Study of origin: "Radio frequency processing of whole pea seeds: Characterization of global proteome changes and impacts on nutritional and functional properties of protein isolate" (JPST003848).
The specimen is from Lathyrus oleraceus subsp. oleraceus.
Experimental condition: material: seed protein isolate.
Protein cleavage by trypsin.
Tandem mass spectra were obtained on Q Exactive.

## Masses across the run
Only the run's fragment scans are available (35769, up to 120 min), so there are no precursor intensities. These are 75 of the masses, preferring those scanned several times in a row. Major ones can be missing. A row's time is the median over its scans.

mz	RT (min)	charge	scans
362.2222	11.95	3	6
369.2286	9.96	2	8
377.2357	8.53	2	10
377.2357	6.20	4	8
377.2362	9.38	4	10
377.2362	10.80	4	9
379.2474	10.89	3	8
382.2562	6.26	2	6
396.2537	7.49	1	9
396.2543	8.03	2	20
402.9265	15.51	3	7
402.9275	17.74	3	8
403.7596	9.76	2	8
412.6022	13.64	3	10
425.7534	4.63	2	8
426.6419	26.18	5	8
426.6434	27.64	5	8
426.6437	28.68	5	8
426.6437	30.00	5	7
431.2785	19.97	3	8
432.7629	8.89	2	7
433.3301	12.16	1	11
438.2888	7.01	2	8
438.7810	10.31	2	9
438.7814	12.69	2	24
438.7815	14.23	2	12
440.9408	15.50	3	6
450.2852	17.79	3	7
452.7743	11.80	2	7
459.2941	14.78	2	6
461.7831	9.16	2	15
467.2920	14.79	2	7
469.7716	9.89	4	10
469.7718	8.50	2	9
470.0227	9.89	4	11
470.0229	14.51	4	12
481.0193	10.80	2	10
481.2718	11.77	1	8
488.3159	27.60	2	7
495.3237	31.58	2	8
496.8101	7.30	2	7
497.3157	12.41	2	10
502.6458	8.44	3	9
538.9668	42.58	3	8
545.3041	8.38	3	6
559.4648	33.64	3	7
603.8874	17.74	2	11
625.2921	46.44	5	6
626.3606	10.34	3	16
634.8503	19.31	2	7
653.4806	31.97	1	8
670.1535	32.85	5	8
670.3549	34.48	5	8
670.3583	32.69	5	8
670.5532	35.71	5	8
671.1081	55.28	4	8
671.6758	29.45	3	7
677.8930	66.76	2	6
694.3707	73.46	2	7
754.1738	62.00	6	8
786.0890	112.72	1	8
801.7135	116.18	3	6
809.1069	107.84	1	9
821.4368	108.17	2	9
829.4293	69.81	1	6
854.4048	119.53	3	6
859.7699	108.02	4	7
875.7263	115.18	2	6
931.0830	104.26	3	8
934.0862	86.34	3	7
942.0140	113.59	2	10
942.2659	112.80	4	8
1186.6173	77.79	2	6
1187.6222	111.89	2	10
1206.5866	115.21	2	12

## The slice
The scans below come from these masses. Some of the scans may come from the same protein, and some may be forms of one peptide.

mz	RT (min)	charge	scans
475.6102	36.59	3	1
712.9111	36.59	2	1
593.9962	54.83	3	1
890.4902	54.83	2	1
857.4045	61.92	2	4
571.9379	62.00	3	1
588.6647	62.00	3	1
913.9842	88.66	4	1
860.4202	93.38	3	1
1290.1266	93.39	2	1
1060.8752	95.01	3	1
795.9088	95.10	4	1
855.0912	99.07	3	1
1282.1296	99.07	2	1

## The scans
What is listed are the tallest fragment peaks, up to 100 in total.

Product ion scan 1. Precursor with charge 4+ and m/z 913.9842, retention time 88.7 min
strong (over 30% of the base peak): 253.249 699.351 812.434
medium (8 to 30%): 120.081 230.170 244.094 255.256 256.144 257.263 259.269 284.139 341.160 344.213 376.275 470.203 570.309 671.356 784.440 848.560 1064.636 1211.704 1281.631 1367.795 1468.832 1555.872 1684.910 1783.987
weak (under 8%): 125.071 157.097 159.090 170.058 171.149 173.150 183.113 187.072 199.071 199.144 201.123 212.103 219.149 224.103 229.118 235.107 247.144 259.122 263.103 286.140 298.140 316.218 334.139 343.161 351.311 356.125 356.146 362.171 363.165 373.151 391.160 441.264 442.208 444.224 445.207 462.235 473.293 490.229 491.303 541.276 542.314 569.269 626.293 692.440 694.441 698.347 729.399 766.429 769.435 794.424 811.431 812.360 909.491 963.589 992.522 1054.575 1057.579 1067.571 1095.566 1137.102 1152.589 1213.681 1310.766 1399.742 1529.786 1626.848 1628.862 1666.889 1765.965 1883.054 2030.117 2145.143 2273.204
Fragment matches: {"699.351": "b4", "812.434": "b5", "1783.987": "y12", "344.213": "b1", "848.560": "y3", "470.203": "internal PWGE", "1555.872": "y10", "1367.795": "y8", "230.170": "whole tag", "376.275": "y1", "1211.704": "y6", "284.139": "internal PW", "341.160": "internal PWG", "1684.910": "y11", "671.356": "a4", "256.144": "internal PW-CO", "784.440": "a5", "570.309": "b3", "1468.832": "y9", "1064.636": "y5", "120.081": "imm F", "1281.631": "b9", "244.094": "internal GAD", "1883.054": "y13", "963.589": "y4", "1095.566": "b7", "263.103": "internal DF", "1152.589": "b8", "343.161": "internal GEVG", "2030.117": "y14", "159.090": "imm W", "1310.766": "y7", "235.107": "internal DF-CO", "491.303": "y2", "247.144": "internal FV", "219.149": "internal FV-CO", "391.160": "internal GADF", "794.424": "b5-H2O", "187.072": "internal GE", "373.151": "internal WGE", "909.491": "b6", "229.118": "internal EV", "316.218": "a1", "569.269": "internal PWGEV", "356.146": "internal PEE", "362.171": "internal DFV", "542.314": "a3", "473.293": "y2-H2O", "201.123": "internal EV-CO", "334.139": "internal ADF", "2145.143": "y15", "626.293": "internal PWGEVG", "171.149": "internal VV-CO", "1067.571": "a7", "157.097": "internal VG", "286.140": "internal GEV", "441.264": "b2", "1765.965": "y12-H2O", "769.435": "y10-H2O 2+", "199.144": "internal VV", "1137.102": "y17 2+", "2273.204": "y17"}
Sequences that fit: {"(tmt)-NPEEIPWGEVGADFVVESTGVFTDK(tmt)DK(tmt)": "high, 99%"}

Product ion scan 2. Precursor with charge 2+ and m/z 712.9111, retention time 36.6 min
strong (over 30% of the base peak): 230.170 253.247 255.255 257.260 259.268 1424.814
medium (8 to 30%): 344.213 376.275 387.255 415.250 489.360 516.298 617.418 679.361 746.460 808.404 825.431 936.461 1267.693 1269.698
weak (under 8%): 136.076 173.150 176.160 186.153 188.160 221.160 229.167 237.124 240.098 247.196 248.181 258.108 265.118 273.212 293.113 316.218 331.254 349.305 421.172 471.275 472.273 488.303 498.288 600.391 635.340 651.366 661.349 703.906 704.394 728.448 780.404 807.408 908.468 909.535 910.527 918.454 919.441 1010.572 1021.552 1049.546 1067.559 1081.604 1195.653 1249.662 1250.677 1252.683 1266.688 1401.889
Fragment matches: {"230.170": "whole tag", "1424.814": "prec", "344.213": "b1", "376.275": "y1", "808.404": "b5", "516.298": "b3", "415.250": "b2", "936.461": "b6", "387.255": "a2", "489.360": "y2", "617.418": "y3", "679.361": "b4", "746.460": "y4", "316.218": "a1", "651.366": "a4", "1010.572": "y6", "780.404": "a5", "661.349": "b4-H2O", "908.468": "a6", "498.288": "b3-H2O", "488.303": "a3", "1049.546": "b7", "600.391": "y3-NH3", "136.076": "imm Y", "1081.604": "y7", "703.906": "prec-H2O 2+", "421.172": "internal YEQ", "728.448": "y4-H2O", "704.394": "prec-NH3 2+", "1021.552": "a7", "919.441": "b6-NH3", "918.454": "b6-H2O"}
Sequences that fit: {"(tmt)-NATYEQIK(tmt)": "high, 99%"}

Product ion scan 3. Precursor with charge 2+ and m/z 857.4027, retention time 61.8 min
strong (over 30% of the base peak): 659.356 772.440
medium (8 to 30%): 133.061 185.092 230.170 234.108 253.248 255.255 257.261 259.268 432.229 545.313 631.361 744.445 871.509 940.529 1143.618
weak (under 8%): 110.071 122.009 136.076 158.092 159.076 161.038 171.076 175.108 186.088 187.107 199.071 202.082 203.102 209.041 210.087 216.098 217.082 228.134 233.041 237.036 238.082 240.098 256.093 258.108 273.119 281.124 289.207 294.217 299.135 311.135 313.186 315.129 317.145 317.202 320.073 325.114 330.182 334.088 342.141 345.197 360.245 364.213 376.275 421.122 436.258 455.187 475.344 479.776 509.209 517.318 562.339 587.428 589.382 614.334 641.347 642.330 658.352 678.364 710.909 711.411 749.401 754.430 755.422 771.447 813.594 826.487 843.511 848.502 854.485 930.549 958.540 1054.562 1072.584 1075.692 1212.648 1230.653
Fragment matches: {"659.356": "b4", "772.440": "b5", "432.229": "b2", "871.509": "b6", "744.445": "a5", "545.313": "b3", "230.170": "whole tag", "1143.618": "b9", "133.061": "y1", "631.361": "a4", "234.108": "y2", "185.092": "internal TT-H2O", "940.529": "b7-H2O", "273.119": "internal SNA", "958.540": "b7", "1072.584": "b8", "202.082": "internal SN", "217.082": "y2-NH3", "203.102": "internal TT", "175.108": "internal TT-CO", "216.098": "y2-H2O", "317.202": "b1", "843.511": "a6", "237.036": "internal SC[+45.9877]", "186.088": "internal NA", "159.076": "internal AS", "209.041": "internal SC[+45.9877]-CO", "517.318": "a3", "641.347": "b4-H2O", "158.092": "internal NA-CO", "754.430": "b5-H2O", "1230.653": "b10", "228.134": "internal LN", "317.145": "y3-H2O", "187.107": "internal VS", "642.330": "b4-NH3", "289.207": "a1", "1212.648": "b10-H2O", "854.485": "b6-NH3", "930.549": "a7"}
Sequences that fit: {"[+229.1629]-SDLNIVSNASC[+45.9877]TTN": "fairly high, 90%"}

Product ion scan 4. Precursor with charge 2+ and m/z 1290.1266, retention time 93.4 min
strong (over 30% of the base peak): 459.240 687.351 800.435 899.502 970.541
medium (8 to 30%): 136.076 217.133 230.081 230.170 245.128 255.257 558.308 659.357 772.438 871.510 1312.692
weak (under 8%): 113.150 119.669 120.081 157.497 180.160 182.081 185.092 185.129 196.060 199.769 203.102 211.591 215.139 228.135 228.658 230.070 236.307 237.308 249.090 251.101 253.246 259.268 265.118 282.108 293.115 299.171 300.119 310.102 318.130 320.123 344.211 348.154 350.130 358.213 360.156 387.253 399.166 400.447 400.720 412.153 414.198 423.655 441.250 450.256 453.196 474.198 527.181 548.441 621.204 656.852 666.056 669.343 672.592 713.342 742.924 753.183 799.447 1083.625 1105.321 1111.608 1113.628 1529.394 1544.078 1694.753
Fragment matches: {"800.435": "b5", "687.351": "b4", "459.240": "b2", "899.502": "b6", "970.541": "b7", "558.308": "b3", "245.128": "internal PF", "659.357": "a4", "230.170": "whole tag", "217.133": "internal PF-CO", "772.438": "a5", "1312.692": "b10", "136.076": "imm Y", "871.510": "a6", "412.153": "y3-H2O", "318.130": "internal TTD", "300.119": "internal TTD-H2O", "120.081": "imm F", "358.213": "internal PFI", "1083.625": "b8", "185.092": "internal TT-H2O", "249.090": "internal M(ox)T", "344.211": "b1", "265.118": "y2-H2O", "414.198": "internal AIND", "360.156": "internal DPF", "203.102": "internal TT", "669.343": "b4-H2O", "299.171": "internal AIN", "474.198": "internal NDPF", "527.181": "internal TDYM(ox)", "215.139": "internal IT", "182.081": "y1", "228.135": "internal IN", "185.129": "internal AI"}
Sequences that fit: {"(tmt)-NDVELVAINDPFITTDYM(ox)TY": "fairly high, 95%"}

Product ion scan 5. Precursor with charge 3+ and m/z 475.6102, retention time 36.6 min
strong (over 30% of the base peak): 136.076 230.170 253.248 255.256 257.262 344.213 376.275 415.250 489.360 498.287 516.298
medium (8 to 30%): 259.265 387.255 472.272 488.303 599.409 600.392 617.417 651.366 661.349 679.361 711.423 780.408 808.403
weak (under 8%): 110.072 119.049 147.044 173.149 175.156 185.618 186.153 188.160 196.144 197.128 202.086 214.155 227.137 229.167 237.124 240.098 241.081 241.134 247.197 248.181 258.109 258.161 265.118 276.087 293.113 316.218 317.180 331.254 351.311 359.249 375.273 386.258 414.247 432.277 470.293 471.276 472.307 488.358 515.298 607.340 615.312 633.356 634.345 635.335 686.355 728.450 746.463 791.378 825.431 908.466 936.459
The same neutral mass as scan 2, in a different charge state and at about the same time. The peaks in common include that scan's b3, b4, b5, b6, y1, y2, y3 and y4.
Fragment matches: {"376.275": "y1", "516.298": "b3", "136.076": "imm Y", "415.250": "b2", "498.287": "b3-H2O", "489.360": "y2", "344.213": "b1", "230.170": "whole tag", "679.361": "b4", "387.255": "a2", "488.303": "a3", "600.392": "y3-NH3", "651.366": "a4", "808.403": "b5", "661.349": "b4-H2O", "780.408": "a5", "599.409": "y3-H2O", "617.417": "y3", "240.098": "internal EQ-H2O", "316.218": "a1", "936.459": "b6", "293.113": "internal YE", "746.463": "y4", "359.249": "y1-NH3", "265.118": "internal TY", "728.450": "y4-H2O", "237.124": "internal TY-CO", "908.466": "a6", "791.378": "b5-NH3", "258.109": "internal EQ"}
Sequences that fit: {"(tmt)-NATYEQIK(tmt)": "high, 99%"}

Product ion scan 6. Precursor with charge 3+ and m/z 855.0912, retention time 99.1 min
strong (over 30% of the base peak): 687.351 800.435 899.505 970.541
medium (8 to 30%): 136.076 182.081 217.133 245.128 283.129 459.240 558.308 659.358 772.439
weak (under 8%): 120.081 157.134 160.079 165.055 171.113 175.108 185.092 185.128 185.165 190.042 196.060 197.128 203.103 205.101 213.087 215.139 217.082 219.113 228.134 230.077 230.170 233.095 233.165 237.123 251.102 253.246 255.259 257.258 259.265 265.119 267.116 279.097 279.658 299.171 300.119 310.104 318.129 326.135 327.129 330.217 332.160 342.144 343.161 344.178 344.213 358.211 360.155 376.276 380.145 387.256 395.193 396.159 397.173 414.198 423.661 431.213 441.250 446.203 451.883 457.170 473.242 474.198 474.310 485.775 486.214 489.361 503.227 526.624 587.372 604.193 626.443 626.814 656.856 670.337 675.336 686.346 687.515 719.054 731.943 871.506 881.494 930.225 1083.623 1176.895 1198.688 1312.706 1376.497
Compared with scan 4, the neutral mass is about 15.99 Da lighter. The peaks in common include that scan's b3, b4, b5, b6, b7, b8, b10 and y1.
Fragment matches: {"800.435": "b5", "687.351": "b4", "899.505": "b6", "970.541": "b7", "459.240": "b2", "245.128": "internal PF", "136.076": "imm Y", "217.133": "internal PF-CO", "558.308": "b3", "182.081": "y1", "772.439": "a5", "283.129": "y2", "659.358": "a4", "360.155": "internal DPF", "120.081": "imm F", "358.211": "internal PFI", "1312.706": "b10", "157.134": "internal AI-CO", "871.506": "a6", "230.170": "whole tag", "318.129": "internal TTD", "396.159": "y3-H2O", "343.161": "internal IND", "233.095": "internal MT", "300.119": "internal TTD-H2O", "185.128": "internal AI", "1083.623": "b8", "185.092": "internal DP-CO", "230.077": "internal ND", "215.139": "internal IT", "205.101": "internal MT-CO", "175.108": "internal TT-CO", "344.213": "b1", "327.129": "internal NDP", "380.145": "internal TDY", "675.336": "internal PFITTD", "265.119": "y2-H2O", "203.103": "internal TT", "881.494": "b6-H2O", "414.198": "internal AIND", "217.082": "internal TD", "299.171": "internal AIN", "279.097": "internal DY", "431.213": "internal ITTD", "473.242": "internal DPFI", "251.102": "internal DY-CO", "171.113": "internal VA", "474.198": "internal NDPF", "213.087": "internal DP", "228.134": "internal IN", "197.128": "internal IT-H2O"}
Sequences that fit: {"(tmt)-NDVELVAINDPFITTDYMTY": "high, 99%"}

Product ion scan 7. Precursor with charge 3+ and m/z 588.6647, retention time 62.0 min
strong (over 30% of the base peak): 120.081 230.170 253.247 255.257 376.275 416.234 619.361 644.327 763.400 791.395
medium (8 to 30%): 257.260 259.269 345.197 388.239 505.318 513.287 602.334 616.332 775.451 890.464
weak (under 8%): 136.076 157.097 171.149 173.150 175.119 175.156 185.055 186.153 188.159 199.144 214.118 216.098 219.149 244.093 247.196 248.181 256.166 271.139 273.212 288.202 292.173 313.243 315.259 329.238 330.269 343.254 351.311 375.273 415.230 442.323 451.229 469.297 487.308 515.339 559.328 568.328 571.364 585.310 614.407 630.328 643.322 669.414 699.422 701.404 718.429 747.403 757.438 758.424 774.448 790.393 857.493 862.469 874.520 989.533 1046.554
Fragment matches: {"791.395": "b5", "644.327": "b4", "120.081": "imm F", "763.400": "a5", "416.234": "b2", "376.275": "y1", "619.361": "y3", "230.170": "whole tag", "513.287": "b3", "775.451": "y5", "890.464": "b6", "616.332": "a4", "345.197": "b1", "505.318": "y2", "388.239": "a2", "602.334": "y3-NH3", "874.520": "y6", "862.469": "a6", "718.429": "y4", "157.097": "internal VG", "487.308": "y2-H2O", "758.424": "y5-NH3", "171.149": "internal VV-CO", "989.533": "b7", "256.166": "internal VVG", "199.144": "internal VV", "1046.554": "b8", "701.404": "y4-NH3", "244.093": "internal NE", "757.438": "y5-H2O", "216.098": "internal NE-CO", "214.118": "internal VN", "857.493": "y6-NH3", "271.139": "internal GVN"}
Sequences that fit: {"(tmt)-DAPMFVVGVNEK(tmt)": "high, 99%"}

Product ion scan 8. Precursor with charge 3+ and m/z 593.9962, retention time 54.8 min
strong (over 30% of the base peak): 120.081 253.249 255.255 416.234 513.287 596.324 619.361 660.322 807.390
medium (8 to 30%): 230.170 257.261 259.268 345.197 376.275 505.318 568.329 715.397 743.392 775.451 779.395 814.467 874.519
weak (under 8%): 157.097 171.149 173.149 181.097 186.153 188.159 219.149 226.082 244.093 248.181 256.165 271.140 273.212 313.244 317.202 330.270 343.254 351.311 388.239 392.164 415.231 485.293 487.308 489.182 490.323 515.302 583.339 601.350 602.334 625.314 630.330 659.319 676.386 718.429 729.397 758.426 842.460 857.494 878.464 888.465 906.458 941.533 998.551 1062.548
Compared with scan 7, this peptide measures about 15.99 Da heavier. The peaks in common include scan 7's b2, b3, y1, y2, y3, y4, y5 and y6. Shifted by that mass: scan 7's b4 to 660.322, b5 to 807.390, b6 to 906.458, b8 to 1062.548.
Fragment matches: {"660.322": "b4", "416.234": "b2", "120.081": "imm F", "513.287": "b3", "807.390": "b5", "596.324": "b4-CH4SO", "619.361": "y3", "376.275": "y1", "230.170": "whole tag", "775.451": "y5", "743.392": "b5-CH4SO", "779.395": "a5", "505.318": "y2", "874.519": "y6", "345.197": "b1", "906.458": "b6", "388.239": "a2", "602.334": "y3-NH3", "842.460": "b6-CH4SO", "718.429": "y4", "487.308": "y2-H2O", "157.097": "internal VG", "758.426": "y5-NH3", "878.464": "a6", "485.293": "a3", "857.494": "y6-NH3", "317.202": "a1", "1062.548": "b8", "998.551": "b8-CH4SO", "256.165": "internal VVG", "226.082": "internal NE-H2O", "941.533": "b7-CH4SO", "244.093": "internal NE", "271.140": "internal GVN", "601.350": "y3-H2O", "392.164": "internal PM(ox)F"}
Sequences that fit: {"(tmt)-DAPM(ox)FVVGVNEK(tmt)": "high, 99%"}

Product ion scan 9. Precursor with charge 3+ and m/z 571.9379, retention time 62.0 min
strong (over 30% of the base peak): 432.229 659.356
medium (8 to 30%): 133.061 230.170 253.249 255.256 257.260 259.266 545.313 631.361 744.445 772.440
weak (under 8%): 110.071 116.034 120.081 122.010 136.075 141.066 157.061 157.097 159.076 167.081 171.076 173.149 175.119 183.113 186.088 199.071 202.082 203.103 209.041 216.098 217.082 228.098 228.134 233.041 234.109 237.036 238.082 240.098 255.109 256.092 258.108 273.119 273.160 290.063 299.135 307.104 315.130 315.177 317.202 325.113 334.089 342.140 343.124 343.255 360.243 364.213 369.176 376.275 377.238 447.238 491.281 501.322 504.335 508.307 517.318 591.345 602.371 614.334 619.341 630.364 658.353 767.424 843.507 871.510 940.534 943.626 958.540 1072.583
Same neutral mass as scan 3, at another charge and at about the same time. Recurring here: scan 3's b3, b4, b5, b6, b7, b8, y1 and y2.
Fragment matches: {"659.356": "b4", "432.229": "b2", "772.440": "b5", "545.313": "b3", "133.061": "y1", "744.445": "a5", "631.361": "a4", "230.170": "whole tag", "202.082": "internal SN", "273.119": "internal SNA", "234.109": "y2", "871.510": "b6", "217.082": "y2-NH3", "186.088": "internal NA", "317.202": "b1", "517.318": "a3", "940.534": "b7-H2O", "255.109": "internal SNA-H2O", "116.034": "y1-NH3", "216.098": "y2-H2O", "958.540": "b7", "203.103": "internal TT", "209.041": "internal SC[+45.9877]-CO", "159.076": "internal AS", "228.134": "internal LN", "141.066": "internal AS-H2O", "237.036": "internal SC[+45.9877]", "1072.583": "b8"}
Sequences that fit: {"[+229.1629]-SDLNIVSNASC[+45.9877]TTN": "fairly high, 90%"}

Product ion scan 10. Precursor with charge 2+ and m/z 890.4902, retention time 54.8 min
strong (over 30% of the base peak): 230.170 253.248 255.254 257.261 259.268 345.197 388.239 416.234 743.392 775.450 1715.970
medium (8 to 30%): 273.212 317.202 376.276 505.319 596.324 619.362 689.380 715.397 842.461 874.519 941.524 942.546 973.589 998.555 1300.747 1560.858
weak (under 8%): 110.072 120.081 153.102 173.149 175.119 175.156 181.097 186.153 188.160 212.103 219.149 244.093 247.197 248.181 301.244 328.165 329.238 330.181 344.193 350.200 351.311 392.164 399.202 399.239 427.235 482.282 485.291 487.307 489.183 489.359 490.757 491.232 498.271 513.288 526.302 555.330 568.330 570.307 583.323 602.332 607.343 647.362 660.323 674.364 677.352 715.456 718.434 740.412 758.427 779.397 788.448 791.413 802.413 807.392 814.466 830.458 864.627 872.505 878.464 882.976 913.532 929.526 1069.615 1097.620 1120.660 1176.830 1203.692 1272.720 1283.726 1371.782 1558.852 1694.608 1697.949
The same neutral mass as scan 8, in a different charge state and at about the same time. Recurring here: that scan's b4, b5, y1, y2, y3, y4, y5 and y6.
Fragment matches: {"345.197": "b1", "230.170": "whole tag", "416.234": "b2", "775.450": "y5", "388.239": "a2", "743.392": "b5-CH4SO", "619.362": "y3", "874.519": "y6", "842.461": "b6-CH4SO", "376.276": "y1", "1300.747": "y10-CH4SO", "317.202": "a1", "596.324": "b4-CH4SO", "998.555": "b8-CH4SO", "505.319": "y2", "973.589": "y7", "941.524": "b7-CH4SO", "513.288": "b3", "718.434": "y4", "120.081": "imm F", "1120.660": "y8", "1097.620": "b9-CH4SO", "1371.782": "y11-CH4SO", "1203.692": "y9-CH4SO", "660.323": "b4", "602.332": "y3-NH3", "392.164": "internal PM(ox)F", "807.392": "b5", "779.397": "a5", "491.232": "internal PM(ox)FV", "674.364": "y10-NH3 2+", "487.307": "y2-H2O", "758.427": "y5-NH3", "485.291": "a3"}
Sequences that fit: {"(tmt)-DAPM(ox)FVVGVNEK(tmt)": "high, 99%"}

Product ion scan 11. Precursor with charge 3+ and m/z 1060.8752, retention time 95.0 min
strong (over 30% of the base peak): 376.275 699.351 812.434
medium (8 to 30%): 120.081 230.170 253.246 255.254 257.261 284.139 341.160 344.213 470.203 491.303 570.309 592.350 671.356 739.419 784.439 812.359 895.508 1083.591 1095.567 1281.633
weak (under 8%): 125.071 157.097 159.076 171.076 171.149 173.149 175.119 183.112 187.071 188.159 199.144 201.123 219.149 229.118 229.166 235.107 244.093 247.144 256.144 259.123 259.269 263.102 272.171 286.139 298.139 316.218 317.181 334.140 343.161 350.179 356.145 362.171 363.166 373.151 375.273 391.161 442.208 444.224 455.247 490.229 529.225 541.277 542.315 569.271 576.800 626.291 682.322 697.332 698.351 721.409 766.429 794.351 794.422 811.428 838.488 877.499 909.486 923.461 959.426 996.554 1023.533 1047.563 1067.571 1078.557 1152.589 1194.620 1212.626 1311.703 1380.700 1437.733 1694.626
Relative to scan 1, this peptide measures about 472.30 Da lighter. Recurring here: that scan's b4, b5, b6, b7, b8, b9, y1 and y2. Shifted by that mass: scan 1's y8 to 895.508 (y6 here), y10 to 1083.591 (y8 here), y11 to 1212.626 (y9 here), y12 to 1311.703 (y10 here).
Fragment matches: {"812.434": "b5", "699.351": "b4", "376.275": "y1", "739.419": "y4", "470.203": "internal PWGE", "344.213": "b1", "230.170": "whole tag", "895.508": "y6", "592.350": "y3", "1281.633": "b9", "284.139": "internal PW", "784.439": "a5", "671.356": "a4", "491.303": "y2", "570.309": "b3", "1083.591": "y8", "1095.567": "b7", "120.081": "imm F", "341.160": "internal PWG", "343.161": "internal GEVG", "256.144": "internal PW-CO", "996.554": "y7", "1212.626": "y9", "838.488": "y5", "1152.589": "b8", "1311.703": "y10", "909.486": "b6", "244.093": "internal GAD", "626.291": "internal PWGEVG", "569.271": "internal PWGEV", "794.422": "b5-H2O", "362.171": "internal DFV", "235.107": "internal DF-CO", "263.102": "internal DF", "229.118": "internal EV", "542.315": "a3", "316.218": "a1", "219.149": "internal FV-CO", "356.145": "internal PEE", "157.097": "internal VG", "391.161": "internal GADF", "1380.700": "b10", "247.144": "internal FV", "286.139": "internal GEV", "171.149": "internal VV-CO", "682.322": "b4-NH3", "199.144": "internal VV", "1194.620": "y9-H2O", "877.499": "y6-H2O", "1437.733": "b11", "721.409": "y4-H2O", "373.151": "internal WGE", "201.123": "internal EV-CO", "187.071": "internal GE", "334.140": "internal ADF", "159.076": "internal TG", "1067.571": "a7"}
Sequences that fit: {"(tmt)-NPEEIPWGEVGADFVVESTGVFTDK(tmt)": "high, 99%"}

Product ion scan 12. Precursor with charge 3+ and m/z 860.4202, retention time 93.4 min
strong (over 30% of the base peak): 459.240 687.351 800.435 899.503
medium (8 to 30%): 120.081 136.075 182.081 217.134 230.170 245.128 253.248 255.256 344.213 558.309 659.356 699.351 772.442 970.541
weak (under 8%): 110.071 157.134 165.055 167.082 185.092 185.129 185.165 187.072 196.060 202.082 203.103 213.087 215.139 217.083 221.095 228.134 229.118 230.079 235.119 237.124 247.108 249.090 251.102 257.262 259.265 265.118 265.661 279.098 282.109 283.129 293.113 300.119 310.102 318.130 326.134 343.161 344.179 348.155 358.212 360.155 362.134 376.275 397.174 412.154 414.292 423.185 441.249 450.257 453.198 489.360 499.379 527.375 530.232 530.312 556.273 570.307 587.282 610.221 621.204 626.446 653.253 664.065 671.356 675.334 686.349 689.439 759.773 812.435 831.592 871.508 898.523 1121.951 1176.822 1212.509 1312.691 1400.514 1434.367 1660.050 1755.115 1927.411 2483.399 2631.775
The same neutral mass as scan 4, in a different charge state and at about the same time. The peaks in common include scan 4's b2, b3, b4, b5, b6, b7, b10 and y1.
Fragment matches: {"687.351": "b4", "800.435": "b5", "899.503": "b6", "459.240": "b2", "970.541": "b7", "245.128": "internal PF", "558.309": "b3", "136.075": "imm Y", "217.134": "internal PF-CO", "772.442": "a5", "120.081": "imm F", "182.081": "y1", "230.170": "whole tag", "344.213": "b1", "659.356": "a4", "283.129": "y2", "157.134": "internal AI-CO", "412.154": "y3-H2O", "360.155": "internal DPF", "230.079": "internal ND", "358.212": "internal PFI", "871.508": "a6", "249.090": "internal M(ox)T", "185.129": "internal AI", "185.092": "internal DP-CO", "318.130": "internal TTD", "265.118": "y2-H2O", "675.334": "internal PFITTD", "228.134": "internal IN", "300.119": "internal TTD-H2O", "215.139": "internal IT", "213.087": "internal DP", "1312.691": "b10", "251.102": "internal DY-CO", "343.161": "internal IND", "217.083": "internal TD", "221.095": "internal M(ox)T-CO", "530.312": "a3", "229.118": "internal VE", "203.103": "internal TT", "202.082": "internal ND-CO", "279.098": "internal DY"}
Sequences that fit: {"(tmt)-NDVELVAINDPFITTDYM(ox)TY": "fairly high, 95%"}

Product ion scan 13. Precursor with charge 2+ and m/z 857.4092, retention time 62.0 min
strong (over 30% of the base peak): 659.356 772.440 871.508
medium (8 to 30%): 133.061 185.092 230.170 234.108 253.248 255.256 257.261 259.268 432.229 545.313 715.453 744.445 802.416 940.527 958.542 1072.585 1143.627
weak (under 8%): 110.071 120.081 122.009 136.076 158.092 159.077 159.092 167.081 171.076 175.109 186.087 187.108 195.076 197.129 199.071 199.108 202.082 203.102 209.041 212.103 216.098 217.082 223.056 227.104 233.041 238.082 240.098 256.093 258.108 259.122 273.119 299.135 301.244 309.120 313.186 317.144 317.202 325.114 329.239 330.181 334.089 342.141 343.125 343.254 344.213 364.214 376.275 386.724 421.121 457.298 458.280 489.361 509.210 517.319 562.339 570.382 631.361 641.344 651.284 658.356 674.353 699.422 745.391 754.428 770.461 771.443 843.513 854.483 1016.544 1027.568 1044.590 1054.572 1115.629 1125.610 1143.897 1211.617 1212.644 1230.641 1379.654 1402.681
The same neutral mass as scan 9, in a different charge state and at about the same time. Shared peaks include that scan's b3, b4, b5, b6, b7, b8, y1 and y2.
Fragment matches: {"659.356": "b4", "772.440": "b5", "871.508": "b6", "432.229": "b2", "230.170": "whole tag", "744.445": "a5", "1143.627": "b9", "545.313": "b3", "958.542": "b7", "234.108": "y2", "133.061": "y1", "1072.585": "b8", "940.527": "b7-H2O", "185.092": "internal TT-H2O", "273.119": "internal SNA", "175.109": "internal TT-CO", "631.361": "a4", "202.082": "internal SN", "217.082": "y2-NH3", "203.102": "internal TT", "1054.572": "b8-H2O", "216.098": "y2-H2O", "843.513": "a6", "159.077": "internal AS", "317.202": "b1", "641.344": "b4-H2O", "1125.610": "b9-H2O", "186.087": "internal NA", "1212.644": "b10-H2O", "1230.641": "b10", "754.428": "b5-H2O", "1044.590": "a8", "1379.654": "b11", "517.319": "a3", "854.483": "b6-NH3", "317.144": "y3-H2O", "1115.629": "a9", "187.108": "internal VS", "158.092": "internal NA-CO"}
Sequences that fit: {"[+229.1629]-SDLNIVSNASC[+45.9877]TTN": "fairly high, 90%"}

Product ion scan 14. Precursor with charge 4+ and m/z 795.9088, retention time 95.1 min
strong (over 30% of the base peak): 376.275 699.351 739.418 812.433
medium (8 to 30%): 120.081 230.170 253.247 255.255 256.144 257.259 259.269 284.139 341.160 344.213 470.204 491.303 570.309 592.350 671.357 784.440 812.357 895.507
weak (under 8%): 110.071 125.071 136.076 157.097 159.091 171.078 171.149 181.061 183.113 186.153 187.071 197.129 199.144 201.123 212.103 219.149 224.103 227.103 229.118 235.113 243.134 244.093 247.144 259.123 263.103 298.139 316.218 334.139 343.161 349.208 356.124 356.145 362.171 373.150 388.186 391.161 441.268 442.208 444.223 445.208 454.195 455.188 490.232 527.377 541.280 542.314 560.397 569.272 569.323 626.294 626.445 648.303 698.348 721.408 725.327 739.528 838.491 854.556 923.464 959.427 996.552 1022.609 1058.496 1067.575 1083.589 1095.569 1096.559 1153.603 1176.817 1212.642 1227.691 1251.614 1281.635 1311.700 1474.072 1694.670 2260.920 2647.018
Same neutral mass as scan 11, at another charge and at about the same time. Shared peaks include scan 11's y3, y4, y5, y6, y7, y8, y9 and y10.
Fragment matches: {"699.351": "b4", "812.433": "b5", "376.275": "y1", "739.418": "y4", "344.213": "b1", "230.170": "whole tag", "592.350": "y3", "120.081": "imm F", "491.303": "y2", "671.357": "a4", "570.309": "b3", "470.204": "internal PWGE", "284.139": "internal PW", "256.144": "internal PW-CO", "895.507": "y6", "341.160": "internal PWG", "784.440": "a5", "244.093": "internal GAD", "229.118": "internal EV", "219.149": "internal FV-CO", "187.071": "internal GE", "159.091": "imm W", "263.103": "internal DF", "721.408": "y4-H2O", "1083.589": "y8", "1281.635": "b9", "569.272": "internal PWGEV", "542.314": "a3", "316.218": "a1", "201.123": "internal EV-CO", "343.161": "internal GEVG", "391.161": "internal GADF", "247.144": "internal FV", "1095.569": "b7", "996.552": "y7", "1212.642": "y9", "334.139": "internal ADF", "838.491": "y5", "373.150": "internal WGE", "356.145": "internal PEE", "362.171": "internal DFV", "227.103": "internal PE", "199.144": "internal VV", "441.268": "b2", "157.097": "internal VG", "171.149": "internal VV-CO", "1311.700": "y10", "243.134": "internal EI", "1067.575": "a7", "626.294": "internal PWGEVG"}
Sequences that fit: {"(tmt)-NPEEIPWGEVGADFVVESTGVFTDK(tmt)": "high, 99%"}

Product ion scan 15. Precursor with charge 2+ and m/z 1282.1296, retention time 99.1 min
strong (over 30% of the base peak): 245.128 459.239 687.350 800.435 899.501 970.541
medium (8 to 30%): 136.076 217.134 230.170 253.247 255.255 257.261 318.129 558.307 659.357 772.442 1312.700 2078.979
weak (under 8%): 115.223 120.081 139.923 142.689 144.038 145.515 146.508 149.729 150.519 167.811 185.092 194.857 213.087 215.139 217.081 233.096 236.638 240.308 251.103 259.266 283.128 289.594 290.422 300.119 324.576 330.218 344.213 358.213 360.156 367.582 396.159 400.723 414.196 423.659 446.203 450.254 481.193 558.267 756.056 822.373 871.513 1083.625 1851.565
The same neutral mass as scan 6, at another charge and at about the same time. Recurring here: that scan's b3, b4, b5, b6, b7, b8, b10 and y2.
Fragment matches: {"800.435": "b5", "687.350": "b4", "899.501": "b6", "970.541": "b7", "459.239": "b2", "245.128": "internal PF", "217.134": "internal PF-CO", "558.307": "b3", "772.442": "a5", "230.170": "whole tag", "1312.700": "b10", "136.076": "imm Y", "659.357": "a4", "318.129": "internal TTD", "414.196": "internal AIND", "1083.625": "b8", "396.159": "y3-H2O", "120.081": "imm F", "871.513": "a6", "233.096": "internal MT", "344.213": "b1", "283.128": "y2", "360.156": "internal DPF", "481.193": "internal TTDY", "358.213": "internal PFI", "300.119": "internal TTD-H2O", "217.081": "internal TD", "213.087": "internal DP", "215.139": "internal IT", "185.092": "internal DP-CO"}
Sequences that fit: {"(tmt)-NDVELVAINDPFITTDYMTY": "high, 99%"}

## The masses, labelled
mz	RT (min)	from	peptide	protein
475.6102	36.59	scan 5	(tmt)-NATYEQIK(tmt)	Glyceraldehyde-3-phosphate dehydrogenase (A0A9D4WR48)
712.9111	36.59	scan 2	(tmt)-NATYEQIK(tmt)	Glyceraldehyde-3-phosphate dehydrogenase (A0A9D4WR48)
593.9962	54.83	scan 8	(tmt)-DAPM(ox)FVVGVNEK(tmt)	Glyceraldehyde-3-phosphate dehydrogenase (A0A9D4WR48)
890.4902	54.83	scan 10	(tmt)-DAPM(ox)FVVGVNEK(tmt)	Glyceraldehyde-3-phosphate dehydrogenase (A0A9D4WR48)
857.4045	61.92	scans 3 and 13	[+229.1629]-SDLNIVSNASC[+45.9877]TTN	Glyceraldehyde-3-phosphate dehydrogenase (A0A9D4WR48)
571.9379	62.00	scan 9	[+229.1629]-SDLNIVSNASC[+45.9877]TTN	Glyceraldehyde-3-phosphate dehydrogenase (A0A9D4WR48)
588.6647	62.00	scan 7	(tmt)-DAPMFVVGVNEK(tmt)	Glyceraldehyde-3-phosphate dehydrogenase (A0A9D4WR48)
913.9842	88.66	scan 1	(tmt)-NPEEIPWGEVGADFVVESTGVFTDK(tmt)DK(tmt)	Glyceraldehyde-3-phosphate dehydrogenase (A0A9D4WR48)
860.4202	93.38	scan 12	(tmt)-NDVELVAINDPFITTDYM(ox)TY	Glyceraldehyde-3-phosphate dehydrogenase (A0A9D4WR48)
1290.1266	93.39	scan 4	(tmt)-NDVELVAINDPFITTDYM(ox)TY	Glyceraldehyde-3-phosphate dehydrogenase (A0A9D4WR48)
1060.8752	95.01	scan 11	(tmt)-NPEEIPWGEVGADFVVESTGVFTDK(tmt)	Glyceraldehyde-3-phosphate dehydrogenase (A0A9D4WR48)
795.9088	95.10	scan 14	(tmt)-NPEEIPWGEVGADFVVESTGVFTDK(tmt)	Glyceraldehyde-3-phosphate dehydrogenase (A0A9D4WR48)
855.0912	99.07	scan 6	(tmt)-NDVELVAINDPFITTDYMTY	Glyceraldehyde-3-phosphate dehydrogenase (A0A9D4WR48)
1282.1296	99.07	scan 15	(tmt)-NDVELVAINDPFITTDYMTY	Glyceraldehyde-3-phosphate dehydrogenase (A0A9D4WR48)

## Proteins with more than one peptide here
- Scans 1, 2, 3, 4, 5, 6, 7, 8, 9, 10, 11, 12, 13, 14 and 15: 6 peptides of Glyceraldehyde-3-phosphate dehydrogenase (KIW84_052836, A0A9D4WR48). These scans cover residues 29-48, 86-112, 132-143, 147-160 and 257-264 of its 340 residues.